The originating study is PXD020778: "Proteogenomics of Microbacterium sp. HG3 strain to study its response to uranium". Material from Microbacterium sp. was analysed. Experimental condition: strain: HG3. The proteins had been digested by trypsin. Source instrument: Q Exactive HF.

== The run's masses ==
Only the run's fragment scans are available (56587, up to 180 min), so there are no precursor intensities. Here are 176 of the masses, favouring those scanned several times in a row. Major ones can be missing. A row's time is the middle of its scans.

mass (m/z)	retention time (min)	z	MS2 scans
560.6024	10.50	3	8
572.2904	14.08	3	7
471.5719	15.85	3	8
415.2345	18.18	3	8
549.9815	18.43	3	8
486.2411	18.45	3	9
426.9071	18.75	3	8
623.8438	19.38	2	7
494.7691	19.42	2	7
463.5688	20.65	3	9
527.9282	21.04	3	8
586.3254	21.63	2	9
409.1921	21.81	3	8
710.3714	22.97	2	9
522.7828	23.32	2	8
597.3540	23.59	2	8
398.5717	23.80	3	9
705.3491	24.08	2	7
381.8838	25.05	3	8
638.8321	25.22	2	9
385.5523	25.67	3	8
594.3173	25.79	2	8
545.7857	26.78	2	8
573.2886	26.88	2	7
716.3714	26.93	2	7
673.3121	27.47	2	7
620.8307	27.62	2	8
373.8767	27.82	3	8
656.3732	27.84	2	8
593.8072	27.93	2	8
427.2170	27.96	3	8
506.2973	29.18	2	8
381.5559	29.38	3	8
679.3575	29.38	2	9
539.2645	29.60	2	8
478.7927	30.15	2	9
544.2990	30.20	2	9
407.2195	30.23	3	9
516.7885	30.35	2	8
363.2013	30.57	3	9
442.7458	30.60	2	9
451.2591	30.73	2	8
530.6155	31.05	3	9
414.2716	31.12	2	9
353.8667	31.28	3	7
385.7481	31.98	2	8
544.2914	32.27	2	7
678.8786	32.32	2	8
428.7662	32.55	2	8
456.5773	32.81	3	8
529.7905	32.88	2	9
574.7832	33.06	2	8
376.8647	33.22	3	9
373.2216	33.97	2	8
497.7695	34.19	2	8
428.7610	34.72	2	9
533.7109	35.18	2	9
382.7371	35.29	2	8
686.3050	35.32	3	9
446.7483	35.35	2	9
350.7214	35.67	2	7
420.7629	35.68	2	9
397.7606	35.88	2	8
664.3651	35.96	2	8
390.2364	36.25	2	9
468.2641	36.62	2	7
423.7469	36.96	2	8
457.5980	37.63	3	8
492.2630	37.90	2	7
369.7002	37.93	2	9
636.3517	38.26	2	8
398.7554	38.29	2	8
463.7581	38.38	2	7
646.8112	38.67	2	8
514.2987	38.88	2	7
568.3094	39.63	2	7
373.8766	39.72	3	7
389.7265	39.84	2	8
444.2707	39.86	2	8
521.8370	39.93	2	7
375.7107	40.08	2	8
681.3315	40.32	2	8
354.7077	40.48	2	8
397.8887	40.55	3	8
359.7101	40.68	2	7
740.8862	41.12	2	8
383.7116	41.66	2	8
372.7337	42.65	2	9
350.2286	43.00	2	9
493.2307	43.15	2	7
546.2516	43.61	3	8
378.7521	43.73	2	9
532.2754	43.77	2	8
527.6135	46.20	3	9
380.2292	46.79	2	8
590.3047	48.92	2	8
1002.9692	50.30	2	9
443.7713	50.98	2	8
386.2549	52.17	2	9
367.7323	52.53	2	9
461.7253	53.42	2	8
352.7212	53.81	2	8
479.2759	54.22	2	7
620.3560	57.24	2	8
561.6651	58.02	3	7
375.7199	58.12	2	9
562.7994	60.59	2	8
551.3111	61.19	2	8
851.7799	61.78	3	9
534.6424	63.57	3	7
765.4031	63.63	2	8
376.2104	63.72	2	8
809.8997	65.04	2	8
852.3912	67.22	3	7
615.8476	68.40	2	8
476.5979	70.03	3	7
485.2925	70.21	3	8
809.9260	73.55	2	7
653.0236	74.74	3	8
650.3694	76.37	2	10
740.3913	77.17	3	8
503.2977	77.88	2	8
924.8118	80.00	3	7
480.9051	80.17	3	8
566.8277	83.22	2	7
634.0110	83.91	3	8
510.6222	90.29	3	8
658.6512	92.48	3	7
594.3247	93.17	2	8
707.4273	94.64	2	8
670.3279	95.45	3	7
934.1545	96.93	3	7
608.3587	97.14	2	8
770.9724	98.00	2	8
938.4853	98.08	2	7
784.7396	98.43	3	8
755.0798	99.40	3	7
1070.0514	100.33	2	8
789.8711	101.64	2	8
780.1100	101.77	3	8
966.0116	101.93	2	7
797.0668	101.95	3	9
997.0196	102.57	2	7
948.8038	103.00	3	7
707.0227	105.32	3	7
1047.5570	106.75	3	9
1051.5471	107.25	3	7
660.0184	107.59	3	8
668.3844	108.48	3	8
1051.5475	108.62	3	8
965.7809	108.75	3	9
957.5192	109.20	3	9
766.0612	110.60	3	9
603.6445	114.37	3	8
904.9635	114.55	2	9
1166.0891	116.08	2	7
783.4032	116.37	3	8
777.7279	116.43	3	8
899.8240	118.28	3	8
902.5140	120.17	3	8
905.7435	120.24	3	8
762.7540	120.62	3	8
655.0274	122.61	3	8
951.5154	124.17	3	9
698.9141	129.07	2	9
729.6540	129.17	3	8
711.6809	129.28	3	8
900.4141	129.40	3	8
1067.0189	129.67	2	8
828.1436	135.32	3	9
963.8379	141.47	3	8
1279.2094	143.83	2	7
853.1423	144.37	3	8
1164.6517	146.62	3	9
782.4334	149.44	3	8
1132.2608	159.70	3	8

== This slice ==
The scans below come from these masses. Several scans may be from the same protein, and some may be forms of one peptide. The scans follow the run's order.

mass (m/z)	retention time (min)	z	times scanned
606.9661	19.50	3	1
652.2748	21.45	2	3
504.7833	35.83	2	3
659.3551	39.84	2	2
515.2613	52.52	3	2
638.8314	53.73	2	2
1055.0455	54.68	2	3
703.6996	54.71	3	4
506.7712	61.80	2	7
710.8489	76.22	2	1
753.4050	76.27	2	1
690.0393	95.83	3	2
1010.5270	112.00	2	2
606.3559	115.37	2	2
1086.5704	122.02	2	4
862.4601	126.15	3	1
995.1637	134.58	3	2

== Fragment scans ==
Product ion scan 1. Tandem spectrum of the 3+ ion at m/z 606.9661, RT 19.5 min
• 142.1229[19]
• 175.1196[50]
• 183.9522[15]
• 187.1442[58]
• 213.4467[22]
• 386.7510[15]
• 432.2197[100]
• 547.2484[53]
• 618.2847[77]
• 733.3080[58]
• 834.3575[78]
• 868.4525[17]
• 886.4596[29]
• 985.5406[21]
Fragment assignments:
175.1196 y1
187.1442 a2
432.2197 y4
547.2484 y5
618.2847 y6
733.3080 y7
834.3575 y8
868.4525 b8-H2O
886.4596 b8
985.5406 b9
Best hit: ITGEREVTVTDADGAER (confidence 90%)
Protein: NAD(P)/FAD-dependent oxidoreductase (F6W70_16345, A0AAD3ZX27, Microbacterium maritypicum)

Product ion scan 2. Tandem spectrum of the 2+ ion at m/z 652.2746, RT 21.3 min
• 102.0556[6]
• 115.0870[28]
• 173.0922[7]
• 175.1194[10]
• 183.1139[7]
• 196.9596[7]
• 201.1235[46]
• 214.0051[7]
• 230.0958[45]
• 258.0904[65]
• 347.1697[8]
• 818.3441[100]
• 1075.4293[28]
Fragment assignments:
102.0556 a1
175.1194 y1
201.1235 a2
230.0958 internal PC[+57.0215]-CO
258.0904 internal PC[+57.0215]
347.1697 y3
818.3441 y7
1075.4293 y9
Best hit: EVPC[+57.0215]PVC[+57.0215]DGDR (confidence 90%)

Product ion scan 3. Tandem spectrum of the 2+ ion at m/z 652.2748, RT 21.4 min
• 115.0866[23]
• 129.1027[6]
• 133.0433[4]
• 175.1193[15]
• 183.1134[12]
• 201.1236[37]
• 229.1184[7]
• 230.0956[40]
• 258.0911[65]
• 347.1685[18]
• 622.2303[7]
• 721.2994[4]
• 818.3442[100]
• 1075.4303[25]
The same precursor as scan 2 and at about the same time. Shared peaks include that scan's y1, y3, y7 and y9.
Fragment assignments:
133.0433 imm(C(cam))
175.1193 y1
201.1236 a2
229.1184 b2
230.0956 internal PC[+57.0215]-CO
258.0911 internal PC[+57.0215]
347.1685 y3
622.2303 y5
721.2994 y6
818.3442 y7
1075.4303 y9
Best hit: EVPC[+57.0215]PVC[+57.0215]DGDR (confidence 99%)

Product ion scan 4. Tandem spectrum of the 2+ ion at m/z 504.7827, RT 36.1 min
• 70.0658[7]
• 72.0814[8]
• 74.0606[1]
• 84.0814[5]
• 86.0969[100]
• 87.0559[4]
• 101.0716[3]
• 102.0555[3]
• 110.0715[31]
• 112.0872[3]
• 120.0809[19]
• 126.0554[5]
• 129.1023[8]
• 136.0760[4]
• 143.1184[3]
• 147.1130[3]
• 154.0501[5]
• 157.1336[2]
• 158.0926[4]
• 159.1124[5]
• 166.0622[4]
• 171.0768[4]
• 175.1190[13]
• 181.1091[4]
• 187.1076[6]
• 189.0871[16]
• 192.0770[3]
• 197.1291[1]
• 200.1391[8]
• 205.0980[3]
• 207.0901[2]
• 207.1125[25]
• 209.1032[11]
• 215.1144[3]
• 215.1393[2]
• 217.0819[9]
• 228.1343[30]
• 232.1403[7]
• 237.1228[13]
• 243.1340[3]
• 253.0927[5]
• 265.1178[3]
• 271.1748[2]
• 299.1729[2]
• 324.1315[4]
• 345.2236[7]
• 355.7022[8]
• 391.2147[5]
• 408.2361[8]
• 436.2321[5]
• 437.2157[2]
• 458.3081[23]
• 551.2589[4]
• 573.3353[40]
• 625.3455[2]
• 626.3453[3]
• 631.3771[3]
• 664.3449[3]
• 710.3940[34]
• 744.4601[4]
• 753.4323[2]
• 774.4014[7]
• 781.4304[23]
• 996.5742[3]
Fragment assignments:
86.0969 imm(L/I)
87.0559 a2
110.0715 imm(H)
112.0872 imm(R-NH3)
158.0926 y1-NH3
175.1190 y1
181.1091 internal AH-CO
200.1391 a3
209.1032 internal AH
215.1144 y2-NH3
228.1343 b3
232.1403 y2
253.0927 internal HD
271.1748 a4
299.1729 b4
324.1315 internal AHD
345.2236 y3
355.7022 y6^2+
391.2147 y7^2+
408.2361 a5
436.2321 b5
437.2157 internal IAHD
458.3081 y4
551.2589 b6
573.3353 y5
664.3449 b7
710.3940 y6
781.4304 y7
Best hit: GGIAHDLLGR (confidence 99%)

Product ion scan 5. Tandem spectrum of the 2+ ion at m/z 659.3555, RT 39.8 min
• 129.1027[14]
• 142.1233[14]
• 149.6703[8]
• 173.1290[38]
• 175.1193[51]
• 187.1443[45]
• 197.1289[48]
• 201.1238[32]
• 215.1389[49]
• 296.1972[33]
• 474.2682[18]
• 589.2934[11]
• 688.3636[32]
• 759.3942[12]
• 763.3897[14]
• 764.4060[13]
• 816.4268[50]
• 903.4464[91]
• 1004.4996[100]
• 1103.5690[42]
Fragment assignments:
173.1290 internal TV-CO
175.1193 y1
187.1443 a2
197.1289 b2-H2O
201.1238 internal TV
215.1389 b2
296.1972 b3-H2O
474.2682 y4
589.2934 y5
688.3636 y6
759.3942 y7
816.4268 y8
903.4464 y9
1004.4996 y10
1103.5690 y11
Best hit: ITVTSGAVDAVER (confidence 99%)

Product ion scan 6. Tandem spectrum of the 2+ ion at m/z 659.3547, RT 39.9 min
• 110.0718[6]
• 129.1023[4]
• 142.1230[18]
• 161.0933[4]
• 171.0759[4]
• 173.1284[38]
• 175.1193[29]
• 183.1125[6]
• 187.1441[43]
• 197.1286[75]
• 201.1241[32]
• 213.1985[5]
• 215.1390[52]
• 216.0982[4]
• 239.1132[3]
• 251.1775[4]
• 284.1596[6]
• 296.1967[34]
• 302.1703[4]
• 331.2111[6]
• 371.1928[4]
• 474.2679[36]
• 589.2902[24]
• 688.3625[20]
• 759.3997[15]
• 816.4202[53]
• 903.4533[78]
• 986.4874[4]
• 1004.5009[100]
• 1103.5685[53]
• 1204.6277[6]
Same precursor as scan 5 and at about the same time. Shared peaks include scan 5's y4, y5, y6, y7, y8, y9, y10 and y11.
Fragment assignments:
173.1284 internal TV-CO
175.1193 y1
183.1125 internal TV-H2O
187.1441 a2
197.1286 b2-H2O
201.1241 internal TV
215.1390 b2
216.0982 internal SGA
284.1596 internal TVT-H2O
296.1967 b3-H2O
302.1703 internal TVT
474.2679 y4
589.2902 y5
688.3625 y6
759.3997 y7
816.4202 y8
903.4533 y9
986.4874 y10-H2O
1004.5009 y10
1103.5685 y11
1204.6277 y12
Best hit: ITVTSGAVDAVER (confidence 99%)

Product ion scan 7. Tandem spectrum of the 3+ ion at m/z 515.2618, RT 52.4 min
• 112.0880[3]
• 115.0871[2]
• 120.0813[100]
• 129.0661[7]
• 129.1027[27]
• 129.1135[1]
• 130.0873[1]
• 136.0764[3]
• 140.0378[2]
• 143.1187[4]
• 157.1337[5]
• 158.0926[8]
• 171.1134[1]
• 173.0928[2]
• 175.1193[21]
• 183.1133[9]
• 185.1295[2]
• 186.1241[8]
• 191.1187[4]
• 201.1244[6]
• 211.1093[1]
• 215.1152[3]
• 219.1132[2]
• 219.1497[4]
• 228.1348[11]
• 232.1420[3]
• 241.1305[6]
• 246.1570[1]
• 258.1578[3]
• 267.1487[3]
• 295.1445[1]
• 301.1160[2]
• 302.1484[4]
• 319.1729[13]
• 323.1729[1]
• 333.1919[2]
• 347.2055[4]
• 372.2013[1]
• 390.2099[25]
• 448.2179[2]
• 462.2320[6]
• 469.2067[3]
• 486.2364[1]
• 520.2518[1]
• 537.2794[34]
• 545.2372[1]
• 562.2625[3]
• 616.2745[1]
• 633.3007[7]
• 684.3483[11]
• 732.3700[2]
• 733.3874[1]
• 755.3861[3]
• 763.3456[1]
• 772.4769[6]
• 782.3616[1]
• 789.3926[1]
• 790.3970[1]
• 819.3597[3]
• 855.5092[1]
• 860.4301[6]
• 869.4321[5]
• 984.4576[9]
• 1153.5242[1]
Fragment assignments:
112.0880 imm(R-NH3)
120.0813 imm(F)
129.0661 b2
129.1135 imm(R)
143.1187 internal AV-CO
158.0926 y1-NH3
171.1134 internal AV
175.1193 y1
186.1241 internal GK
191.1187 internal AF-CO
215.1152 y2-NH3
219.1132 internal AF
228.1348 b3
232.1420 y2
267.1487 internal FF-CO
295.1445 internal FF
301.1160 internal DNA
302.1484 y3-NH3
319.1729 y3
372.2013 y4-H2O
390.2099 y4
520.2518 y5-NH3
537.2794 y5
684.3483 y6
755.3861 y7
789.3926 b8
860.4301 b9
869.4321 y8
984.4576 y9
Best hit: GAVFGKDNAFFASGR (confidence 99%)
Probable second peptide in the scan: NGVAEAAIDAANDASR, 3+, precursor 515.58. Ions: y3 333.1919, y4 448.2179, y5 562.2625, y6 633.3007, y8 819.3597

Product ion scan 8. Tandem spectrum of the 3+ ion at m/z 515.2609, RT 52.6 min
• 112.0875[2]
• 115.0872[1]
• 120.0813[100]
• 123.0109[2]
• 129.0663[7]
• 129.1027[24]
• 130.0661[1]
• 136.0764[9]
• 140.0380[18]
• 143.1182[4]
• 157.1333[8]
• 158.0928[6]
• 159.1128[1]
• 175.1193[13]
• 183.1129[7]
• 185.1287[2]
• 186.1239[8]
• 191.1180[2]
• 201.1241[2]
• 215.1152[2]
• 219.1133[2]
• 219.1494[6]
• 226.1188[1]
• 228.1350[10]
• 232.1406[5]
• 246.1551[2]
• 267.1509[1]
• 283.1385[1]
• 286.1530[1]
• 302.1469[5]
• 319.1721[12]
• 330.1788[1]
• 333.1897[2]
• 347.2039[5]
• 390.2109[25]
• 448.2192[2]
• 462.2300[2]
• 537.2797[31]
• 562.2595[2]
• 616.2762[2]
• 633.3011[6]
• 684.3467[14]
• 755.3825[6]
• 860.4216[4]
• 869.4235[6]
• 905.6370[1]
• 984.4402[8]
Same precursor as scan 7 and at about the same time. The peaks in common include scan 7's y2, y3, y4, y5, y6, y7, y8 and y9.
Fragment assignments:
112.0875 imm(R-NH3)
120.0813 imm(F)
129.0663 b2
158.0928 y1-NH3
175.1193 y1
186.1239 internal GK
191.1180 internal AF-CO
215.1152 y2-NH3
219.1133 internal AF
228.1350 b3
232.1406 y2
302.1469 y3-NH3
319.1721 y3
333.1897 internal FGK
390.2109 y4
448.2192 internal FGKD
537.2797 y5
684.3467 y6
755.3825 y7
860.4216 b9
869.4235 y8
984.4402 y9
Best hit: GAVFGKDNAFFASGR (confidence 99%)

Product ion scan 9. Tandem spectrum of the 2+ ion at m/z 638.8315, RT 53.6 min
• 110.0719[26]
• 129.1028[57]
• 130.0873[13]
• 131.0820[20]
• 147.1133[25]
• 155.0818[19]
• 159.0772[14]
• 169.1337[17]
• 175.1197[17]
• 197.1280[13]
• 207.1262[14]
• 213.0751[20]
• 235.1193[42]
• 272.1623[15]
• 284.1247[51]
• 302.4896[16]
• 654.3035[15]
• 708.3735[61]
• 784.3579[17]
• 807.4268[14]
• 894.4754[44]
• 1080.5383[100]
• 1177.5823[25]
Fragment assignments:
155.0818 internal PG
169.1337 a2
175.1197 y1
197.1280 b2
284.1247 internal PGE
708.3735 y6
807.4268 y7
894.4754 y8
1080.5383 y10
1177.5823 y11
Best hit: VPGESVAEYIGR (confidence 99%)

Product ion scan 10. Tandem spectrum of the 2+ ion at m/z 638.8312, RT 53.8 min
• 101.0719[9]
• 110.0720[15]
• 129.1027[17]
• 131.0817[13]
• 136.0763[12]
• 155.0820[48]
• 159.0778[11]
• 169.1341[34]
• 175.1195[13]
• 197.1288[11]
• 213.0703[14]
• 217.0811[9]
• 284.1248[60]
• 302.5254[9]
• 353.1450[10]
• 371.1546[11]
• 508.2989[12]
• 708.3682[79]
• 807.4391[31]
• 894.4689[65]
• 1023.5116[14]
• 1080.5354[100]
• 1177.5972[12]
Same precursor as scan 9 and at about the same time. Recurring here: that scan's b2, y1, y6, y7, y8, y10 and y11.
Fragment assignments:
136.0763 imm(Y)
155.0820 internal PG
169.1341 a2
175.1195 y1
197.1288 b2
217.0811 internal ES
284.1248 internal PGE
371.1546 internal PGES
708.3682 y6
807.4391 y7
894.4689 y8
1023.5116 y9
1080.5354 y10
1177.5972 y11
Best hit: VPGESVAEYIGR (confidence 99%)

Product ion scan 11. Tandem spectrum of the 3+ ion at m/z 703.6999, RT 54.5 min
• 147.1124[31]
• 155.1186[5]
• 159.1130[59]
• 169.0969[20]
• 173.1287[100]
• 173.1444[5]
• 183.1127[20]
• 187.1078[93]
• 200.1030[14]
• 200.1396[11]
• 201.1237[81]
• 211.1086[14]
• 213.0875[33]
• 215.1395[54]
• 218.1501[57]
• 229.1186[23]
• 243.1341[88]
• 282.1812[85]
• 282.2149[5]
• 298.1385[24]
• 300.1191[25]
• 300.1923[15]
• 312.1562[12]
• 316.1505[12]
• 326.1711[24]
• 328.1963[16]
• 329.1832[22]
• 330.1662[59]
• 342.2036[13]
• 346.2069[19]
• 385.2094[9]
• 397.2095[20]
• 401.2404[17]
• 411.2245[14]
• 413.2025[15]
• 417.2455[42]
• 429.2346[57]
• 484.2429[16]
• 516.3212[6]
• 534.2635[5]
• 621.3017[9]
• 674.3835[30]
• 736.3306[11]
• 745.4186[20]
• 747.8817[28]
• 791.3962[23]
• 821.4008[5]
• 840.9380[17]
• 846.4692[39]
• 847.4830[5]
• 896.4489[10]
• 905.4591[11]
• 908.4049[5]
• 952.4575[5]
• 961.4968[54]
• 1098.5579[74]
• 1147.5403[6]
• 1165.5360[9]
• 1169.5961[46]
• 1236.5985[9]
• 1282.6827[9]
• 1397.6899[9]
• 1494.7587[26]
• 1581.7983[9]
Fragment assignments:
147.1124 y1
159.1130 a2
169.0969 b2-H2O
187.1078 b2
200.1030 internal AQ
200.1396 y2-H2O
201.1237 y2-NH3
211.1086 internal EV-H2O
213.0875 internal PD
215.1395 internal IE-CO
218.1501 y2
229.1186 internal EV
243.1341 internal IE
282.1812 b3-H2O
298.1385 internal EVS-H2O
300.1191 internal SPD
300.1923 b3
312.1562 internal SIE-H2O
316.1505 internal EVS
326.1711 internal PDL
328.1963 y3-H2O
329.1832 y3-NH3
330.1662 internal SIE
342.2036 internal IEV
346.2069 y3
397.2095 internal PDLA
401.2404 a4
411.2245 b4-H2O
413.2025 internal EVSP
417.2455 y4
429.2346 b4
516.3212 y5
534.2635 internal PDLAH
674.3835 y7
745.4186 y8
747.8817 y15^2+
791.3962 y16^2+
840.9380 y17^2+
846.4692 y9
896.4489 y18-H2O^2+
905.4591 y18^2+
961.4968 y10
1098.5579 y11
1169.5961 y12
1282.6827 y13
1397.6899 y14
1494.7587 y15
1581.7983 y16
Best hit: VSIEVSPDLAHDTAGTVAQAK (confidence 99%)
Protein: Transaldolase (tal, A0ACD4BAX5, Microbacterium maritypicum)

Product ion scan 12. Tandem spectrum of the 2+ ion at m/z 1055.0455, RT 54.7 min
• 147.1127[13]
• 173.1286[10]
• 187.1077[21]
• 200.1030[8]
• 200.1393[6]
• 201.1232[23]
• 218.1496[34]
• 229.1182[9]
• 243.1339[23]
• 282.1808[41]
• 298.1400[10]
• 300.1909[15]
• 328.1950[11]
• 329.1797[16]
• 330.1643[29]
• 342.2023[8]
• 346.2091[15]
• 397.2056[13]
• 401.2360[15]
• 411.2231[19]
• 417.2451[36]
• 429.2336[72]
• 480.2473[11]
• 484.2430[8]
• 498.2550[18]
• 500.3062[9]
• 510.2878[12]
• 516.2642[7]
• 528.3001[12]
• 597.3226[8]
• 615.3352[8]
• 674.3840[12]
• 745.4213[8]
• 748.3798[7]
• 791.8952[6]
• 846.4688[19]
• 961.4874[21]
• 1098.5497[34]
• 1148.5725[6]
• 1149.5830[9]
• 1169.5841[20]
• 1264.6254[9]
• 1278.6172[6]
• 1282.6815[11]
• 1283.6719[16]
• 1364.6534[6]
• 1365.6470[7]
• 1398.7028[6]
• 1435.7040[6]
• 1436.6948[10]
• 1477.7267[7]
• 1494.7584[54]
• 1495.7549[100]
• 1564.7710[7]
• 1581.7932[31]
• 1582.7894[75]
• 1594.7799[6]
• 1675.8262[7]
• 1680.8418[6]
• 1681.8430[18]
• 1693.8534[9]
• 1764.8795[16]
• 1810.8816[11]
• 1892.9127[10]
The same neutral mass as scan 11, in a different charge state and at about the same time. Recurring here: scan 11's y8, y9, y10, y11, y12, y13, y15 and y16.
Fragment assignments:
147.1127 y1
187.1077 b2
200.1030 internal AQ
200.1393 y2-H2O
201.1232 y2-NH3
218.1496 y2
229.1182 internal EV
243.1339 internal IE
282.1808 b3-H2O
300.1909 b3
328.1950 y3-H2O
329.1797 y3-NH3
330.1643 internal SIE
342.2023 internal IEV
346.2091 y3
397.2056 internal PDLA
401.2360 a4
411.2231 b4-H2O
417.2451 y4
429.2336 b4
500.3062 a5
510.2878 b5-H2O
528.3001 b5
597.3226 b6-H2O
615.3352 b6
674.3840 y7
745.4213 y8
846.4688 y9
961.4874 y10
1098.5497 y11
1169.5841 y12
1282.6815 y13
1364.6534 b13
1365.6470 b13 isotope
1435.7040 b14
1477.7267 y15-NH3
1494.7584 y15
1564.7710 y16-NH3
1581.7932 y16
1680.8418 y17
Best hit: VSIEVSPDLAHDTAGTVAQAK (confidence 99%)
Protein: Transaldolase (tal, A0ACD4BAX5, Microbacterium maritypicum)

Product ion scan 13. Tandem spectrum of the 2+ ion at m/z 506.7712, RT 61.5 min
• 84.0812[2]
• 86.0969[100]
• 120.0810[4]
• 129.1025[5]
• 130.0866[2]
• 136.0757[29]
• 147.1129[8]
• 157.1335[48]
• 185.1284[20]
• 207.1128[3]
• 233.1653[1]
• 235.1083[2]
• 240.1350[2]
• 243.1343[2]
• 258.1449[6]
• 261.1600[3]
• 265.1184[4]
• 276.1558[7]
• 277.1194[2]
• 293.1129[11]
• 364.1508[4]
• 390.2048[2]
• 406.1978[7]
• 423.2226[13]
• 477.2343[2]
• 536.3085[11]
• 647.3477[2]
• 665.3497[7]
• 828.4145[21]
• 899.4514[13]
Fragment assignments:
84.0812 imm(K-NH3)
86.0969 imm(L/I)
120.0810 imm(F)
129.1025 y1-H2O
130.0866 y1-NH3
136.0757 imm(Y)
147.1129 y1
157.1335 a2
185.1284 b2
207.1128 internal AY-CO
233.1653 internal LF-CO
235.1083 internal AY
243.1343 internal EL
258.1449 y2-H2O
261.1600 internal LF
265.1184 internal YE-CO
276.1558 y2
277.1194 internal FE
293.1129 internal YE
364.1508 internal AYE
390.2048 internal ELF
406.1978 y3-NH3
423.2226 y3
477.2343 b4
536.3085 y4
665.3497 y5
828.4145 y6
899.4514 y7
Best hit: LAYELFEK (confidence 99%)
Protein: Transaldolase (tal, A0ACD4BAX5, Microbacterium maritypicum)

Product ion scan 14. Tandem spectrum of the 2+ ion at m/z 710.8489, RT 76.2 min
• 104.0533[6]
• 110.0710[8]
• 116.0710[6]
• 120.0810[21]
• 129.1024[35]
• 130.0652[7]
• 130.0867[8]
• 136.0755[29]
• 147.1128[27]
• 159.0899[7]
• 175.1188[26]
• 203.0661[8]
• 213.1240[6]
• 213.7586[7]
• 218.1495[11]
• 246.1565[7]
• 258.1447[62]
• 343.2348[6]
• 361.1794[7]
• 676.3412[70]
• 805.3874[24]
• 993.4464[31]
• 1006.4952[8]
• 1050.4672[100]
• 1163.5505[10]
Fragment assignments:
104.0533 imm(M)
120.0810 imm(F)
175.1188 y1
258.1447 b3
361.1794 y3
676.3412 y6
805.3874 y7
993.4464 y9
1050.4672 y10
1163.5505 y11
Best hit: SGLLGGMEPFAGER (confidence 99%)
Protein: NAD(P)/FAD-dependent oxidoreductase (F6W70_16345, A0AAD3ZX27, Microbacterium maritypicum)

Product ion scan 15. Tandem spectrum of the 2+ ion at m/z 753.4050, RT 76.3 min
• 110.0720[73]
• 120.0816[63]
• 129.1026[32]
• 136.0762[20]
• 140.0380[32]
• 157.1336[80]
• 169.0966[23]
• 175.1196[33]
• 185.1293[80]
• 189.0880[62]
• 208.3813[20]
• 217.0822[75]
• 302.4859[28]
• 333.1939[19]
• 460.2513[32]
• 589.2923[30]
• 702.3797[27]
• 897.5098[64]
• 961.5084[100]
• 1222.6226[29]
Fragment assignments: none
Best hit: unassigned

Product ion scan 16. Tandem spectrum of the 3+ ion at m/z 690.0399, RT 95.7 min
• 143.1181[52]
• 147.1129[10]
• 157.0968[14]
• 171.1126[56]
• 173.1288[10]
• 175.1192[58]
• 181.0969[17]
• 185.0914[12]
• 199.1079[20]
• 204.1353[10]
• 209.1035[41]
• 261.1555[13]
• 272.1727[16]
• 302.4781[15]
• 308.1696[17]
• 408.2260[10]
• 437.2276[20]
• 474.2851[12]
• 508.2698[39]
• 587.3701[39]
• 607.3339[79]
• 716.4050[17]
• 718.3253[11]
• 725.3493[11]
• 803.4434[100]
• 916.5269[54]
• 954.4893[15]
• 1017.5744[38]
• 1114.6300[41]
Fragment assignments:
143.1181 internal AV-CO
157.0968 internal PS-CO
171.1126 internal AV
175.1192 y1
181.0969 internal PT-H2O
185.0914 internal PS
199.1079 internal PT
209.1035 internal HA
272.1727 a2
437.2276 b3
474.2851 y3
508.2698 b4
587.3701 y4
607.3339 b5
716.4050 y5
803.4434 y6
916.5269 y7
954.4893 b8
1017.5744 y8
1114.6300 y9
Best hit: LWHAVPSYPTISEIWLR (confidence 99%)
Protein: NAD(P)/FAD-dependent oxidoreductase (F6W70_16345, A0AAD3ZX27, Microbacterium maritypicum)

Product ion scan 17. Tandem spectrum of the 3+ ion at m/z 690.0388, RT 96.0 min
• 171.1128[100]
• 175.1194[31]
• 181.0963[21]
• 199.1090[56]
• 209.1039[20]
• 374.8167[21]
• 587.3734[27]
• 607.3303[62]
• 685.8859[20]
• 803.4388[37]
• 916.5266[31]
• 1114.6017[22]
Same precursor as scan 16 and at about the same time. Shared peaks include that scan's b5, y1, y4, y6 and y7.
Fragment assignments:
171.1128 internal AV
175.1194 y1
181.0963 internal PT-H2O
199.1090 internal PT
209.1039 internal HA
587.3734 y4
607.3303 b5
803.4388 y6
916.5266 y7
Best hit: LWHAVPSYPTISEIWLR (confidence 90%)
Protein: NAD(P)/FAD-dependent oxidoreductase (F6W70_16345, A0AAD3ZX27, Microbacterium maritypicum)

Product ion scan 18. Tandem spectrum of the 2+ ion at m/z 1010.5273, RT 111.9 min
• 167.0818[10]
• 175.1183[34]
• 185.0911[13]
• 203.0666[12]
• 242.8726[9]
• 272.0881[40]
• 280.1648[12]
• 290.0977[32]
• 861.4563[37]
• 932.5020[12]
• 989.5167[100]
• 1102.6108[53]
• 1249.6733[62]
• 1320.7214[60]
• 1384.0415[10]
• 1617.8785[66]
Fragment assignments:
167.0818 internal PS-H2O
175.1183 y1
185.0911 internal PS
203.0666 b2
272.0881 b3-H2O
290.0977 b3
861.4563 y9
932.5020 y10
989.5167 y11
1102.6108 y12
1249.6733 y13
1320.7214 y14
1617.8785 y17
Best hit: SDSLPSLAFLGAGSMGGAILR (confidence 99%)

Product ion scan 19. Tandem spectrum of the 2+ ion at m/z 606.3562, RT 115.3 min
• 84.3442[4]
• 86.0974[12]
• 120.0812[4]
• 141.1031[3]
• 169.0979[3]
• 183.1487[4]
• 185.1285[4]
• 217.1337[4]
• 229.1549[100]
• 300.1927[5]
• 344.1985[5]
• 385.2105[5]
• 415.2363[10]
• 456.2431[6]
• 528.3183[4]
Fragment assignments:
86.0974 imm(L/I)
120.0812 imm(F)
141.1031 internal AP-CO
169.0979 internal AP
185.1285 b2
229.1549 y2
300.1927 y3
344.1985 internal PFV
385.2105 b4
415.2363 internal APFV
Best hit: LAAELAPFVAPI (confidence 90%)

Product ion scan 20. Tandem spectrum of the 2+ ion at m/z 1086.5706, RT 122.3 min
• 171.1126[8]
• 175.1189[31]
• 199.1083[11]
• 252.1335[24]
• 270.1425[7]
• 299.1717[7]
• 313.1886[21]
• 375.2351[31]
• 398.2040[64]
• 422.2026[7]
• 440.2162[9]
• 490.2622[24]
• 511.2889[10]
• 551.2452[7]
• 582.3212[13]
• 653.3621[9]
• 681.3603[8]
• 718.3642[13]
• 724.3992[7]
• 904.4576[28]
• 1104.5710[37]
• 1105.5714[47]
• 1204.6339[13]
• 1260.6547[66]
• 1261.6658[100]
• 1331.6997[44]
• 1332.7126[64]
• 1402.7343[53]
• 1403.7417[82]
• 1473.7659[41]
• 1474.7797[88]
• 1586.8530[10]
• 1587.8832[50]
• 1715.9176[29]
Fragment assignments:
175.1189 y1
252.1335 internal PTA-H2O
270.1425 internal PTA
299.1717 internal AAGV
313.1886 internal AQL
375.2351 y3
398.2040 internal PTAQ
440.2162 b5-H2O
490.2622 y4
511.2889 internal PTAQL
582.3212 internal PTAQLA
681.3603 b7-H2O
718.3642 y6
904.4576 y7
1104.5710 y9
1105.5714 y9 isotope
1260.6547 y11
1261.6658 y11 isotope
1331.6997 y12
1332.7126 y12 isotope
1402.7343 y13
1403.7417 y13 isotope
1473.7659 y14
1586.8530 y15
Best hit: STPTAQLAAAGVSIWLDDLSR (confidence 99%)
Protein: Transaldolase (tal, A0ACD4BAX5, Microbacterium maritypicum)

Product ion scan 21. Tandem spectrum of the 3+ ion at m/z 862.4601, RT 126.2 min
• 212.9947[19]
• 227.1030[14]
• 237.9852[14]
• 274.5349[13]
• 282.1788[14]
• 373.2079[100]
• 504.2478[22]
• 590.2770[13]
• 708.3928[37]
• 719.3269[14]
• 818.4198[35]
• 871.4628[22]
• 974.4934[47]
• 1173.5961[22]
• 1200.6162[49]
Fragment assignments:
227.1030 internal PE
282.1788 b3
373.2079 y3
504.2478 y4
708.3928 b7
719.3269 y6
818.4198 y7
871.4628 b8
974.4934 y9
1173.5961 y11
1200.6162 b11
Best hit: PALPDTLYVTELVAQGVVNTMPEK (confidence 90%)
Protein: Transaldolase (tal, A0ACD4BAX5, Microbacterium maritypicum)

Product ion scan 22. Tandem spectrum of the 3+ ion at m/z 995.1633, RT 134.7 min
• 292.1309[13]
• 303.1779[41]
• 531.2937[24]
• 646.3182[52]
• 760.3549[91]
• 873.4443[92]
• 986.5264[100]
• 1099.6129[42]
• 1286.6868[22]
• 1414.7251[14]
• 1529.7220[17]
Fragment assignments:
292.1309 internal YQ
303.1779 y2
531.2937 y4
646.3182 b6
760.3549 y6
873.4443 y7
986.5264 y8
1099.6129 y9
1414.7251 y12
1529.7220 y13
Best hit: STLMNVLYGLYQADEGEILLNDEVQR (confidence 90%)

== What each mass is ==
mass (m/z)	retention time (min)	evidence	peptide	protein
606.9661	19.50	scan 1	ITGEREVTVTDADGAER	NAD(P)/FAD-dependent oxidoreductase (A0AAD3ZX27)
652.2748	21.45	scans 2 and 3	EVPC[+57.0215]PVC[+57.0215]DGDR	-
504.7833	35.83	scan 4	GGIAHDLLGR	-
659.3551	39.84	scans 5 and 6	ITVTSGAVDAVER	-
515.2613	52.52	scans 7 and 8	GAVFGKDNAFFASGR	-
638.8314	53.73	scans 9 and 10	VPGESVAEYIGR	-
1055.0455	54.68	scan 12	VSIEVSPDLAHDTAGTVAQAK	tal
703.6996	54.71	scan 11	VSIEVSPDLAHDTAGTVAQAK	tal
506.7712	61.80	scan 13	LAYELFEK	tal
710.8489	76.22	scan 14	SGLLGGMEPFAGER	NAD(P)/FAD-dependent oxidoreductase (A0AAD3ZX27)
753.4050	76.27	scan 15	no label	-
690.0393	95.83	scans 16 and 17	LWHAVPSYPTISEIWLR	NAD(P)/FAD-dependent oxidoreductase (A0AAD3ZX27)
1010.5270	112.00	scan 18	SDSLPSLAFLGAGSMGGAILR	-
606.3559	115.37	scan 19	LAAELAPFVAPI	-
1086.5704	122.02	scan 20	STPTAQLAAAGVSIWLDDLSR	tal
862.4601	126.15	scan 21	PALPDTLYVTELVAQGVVNTMPEK	tal
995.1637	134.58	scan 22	STLMNVLYGLYQADEGEILLNDEVQR	-

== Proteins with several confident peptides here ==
- Scans 1, 14, 16 and 17: 3 peptides of NAD(P)/FAD-dependent oxidoreductase (F6W70_16345, A0AAD3ZX27, Microbacterium maritypicum). These scans cover residues 121-137, 211-224 and 452-468 of its 478 residues.
- Scans 11, 12, 13, 20 and 21: 4 peptides of Transaldolase (tal, A0ACD4BAX5, Microbacterium maritypicum). These scans cover residues 2-22, 108-128, 239-246 and 276-299 of its 370 residues.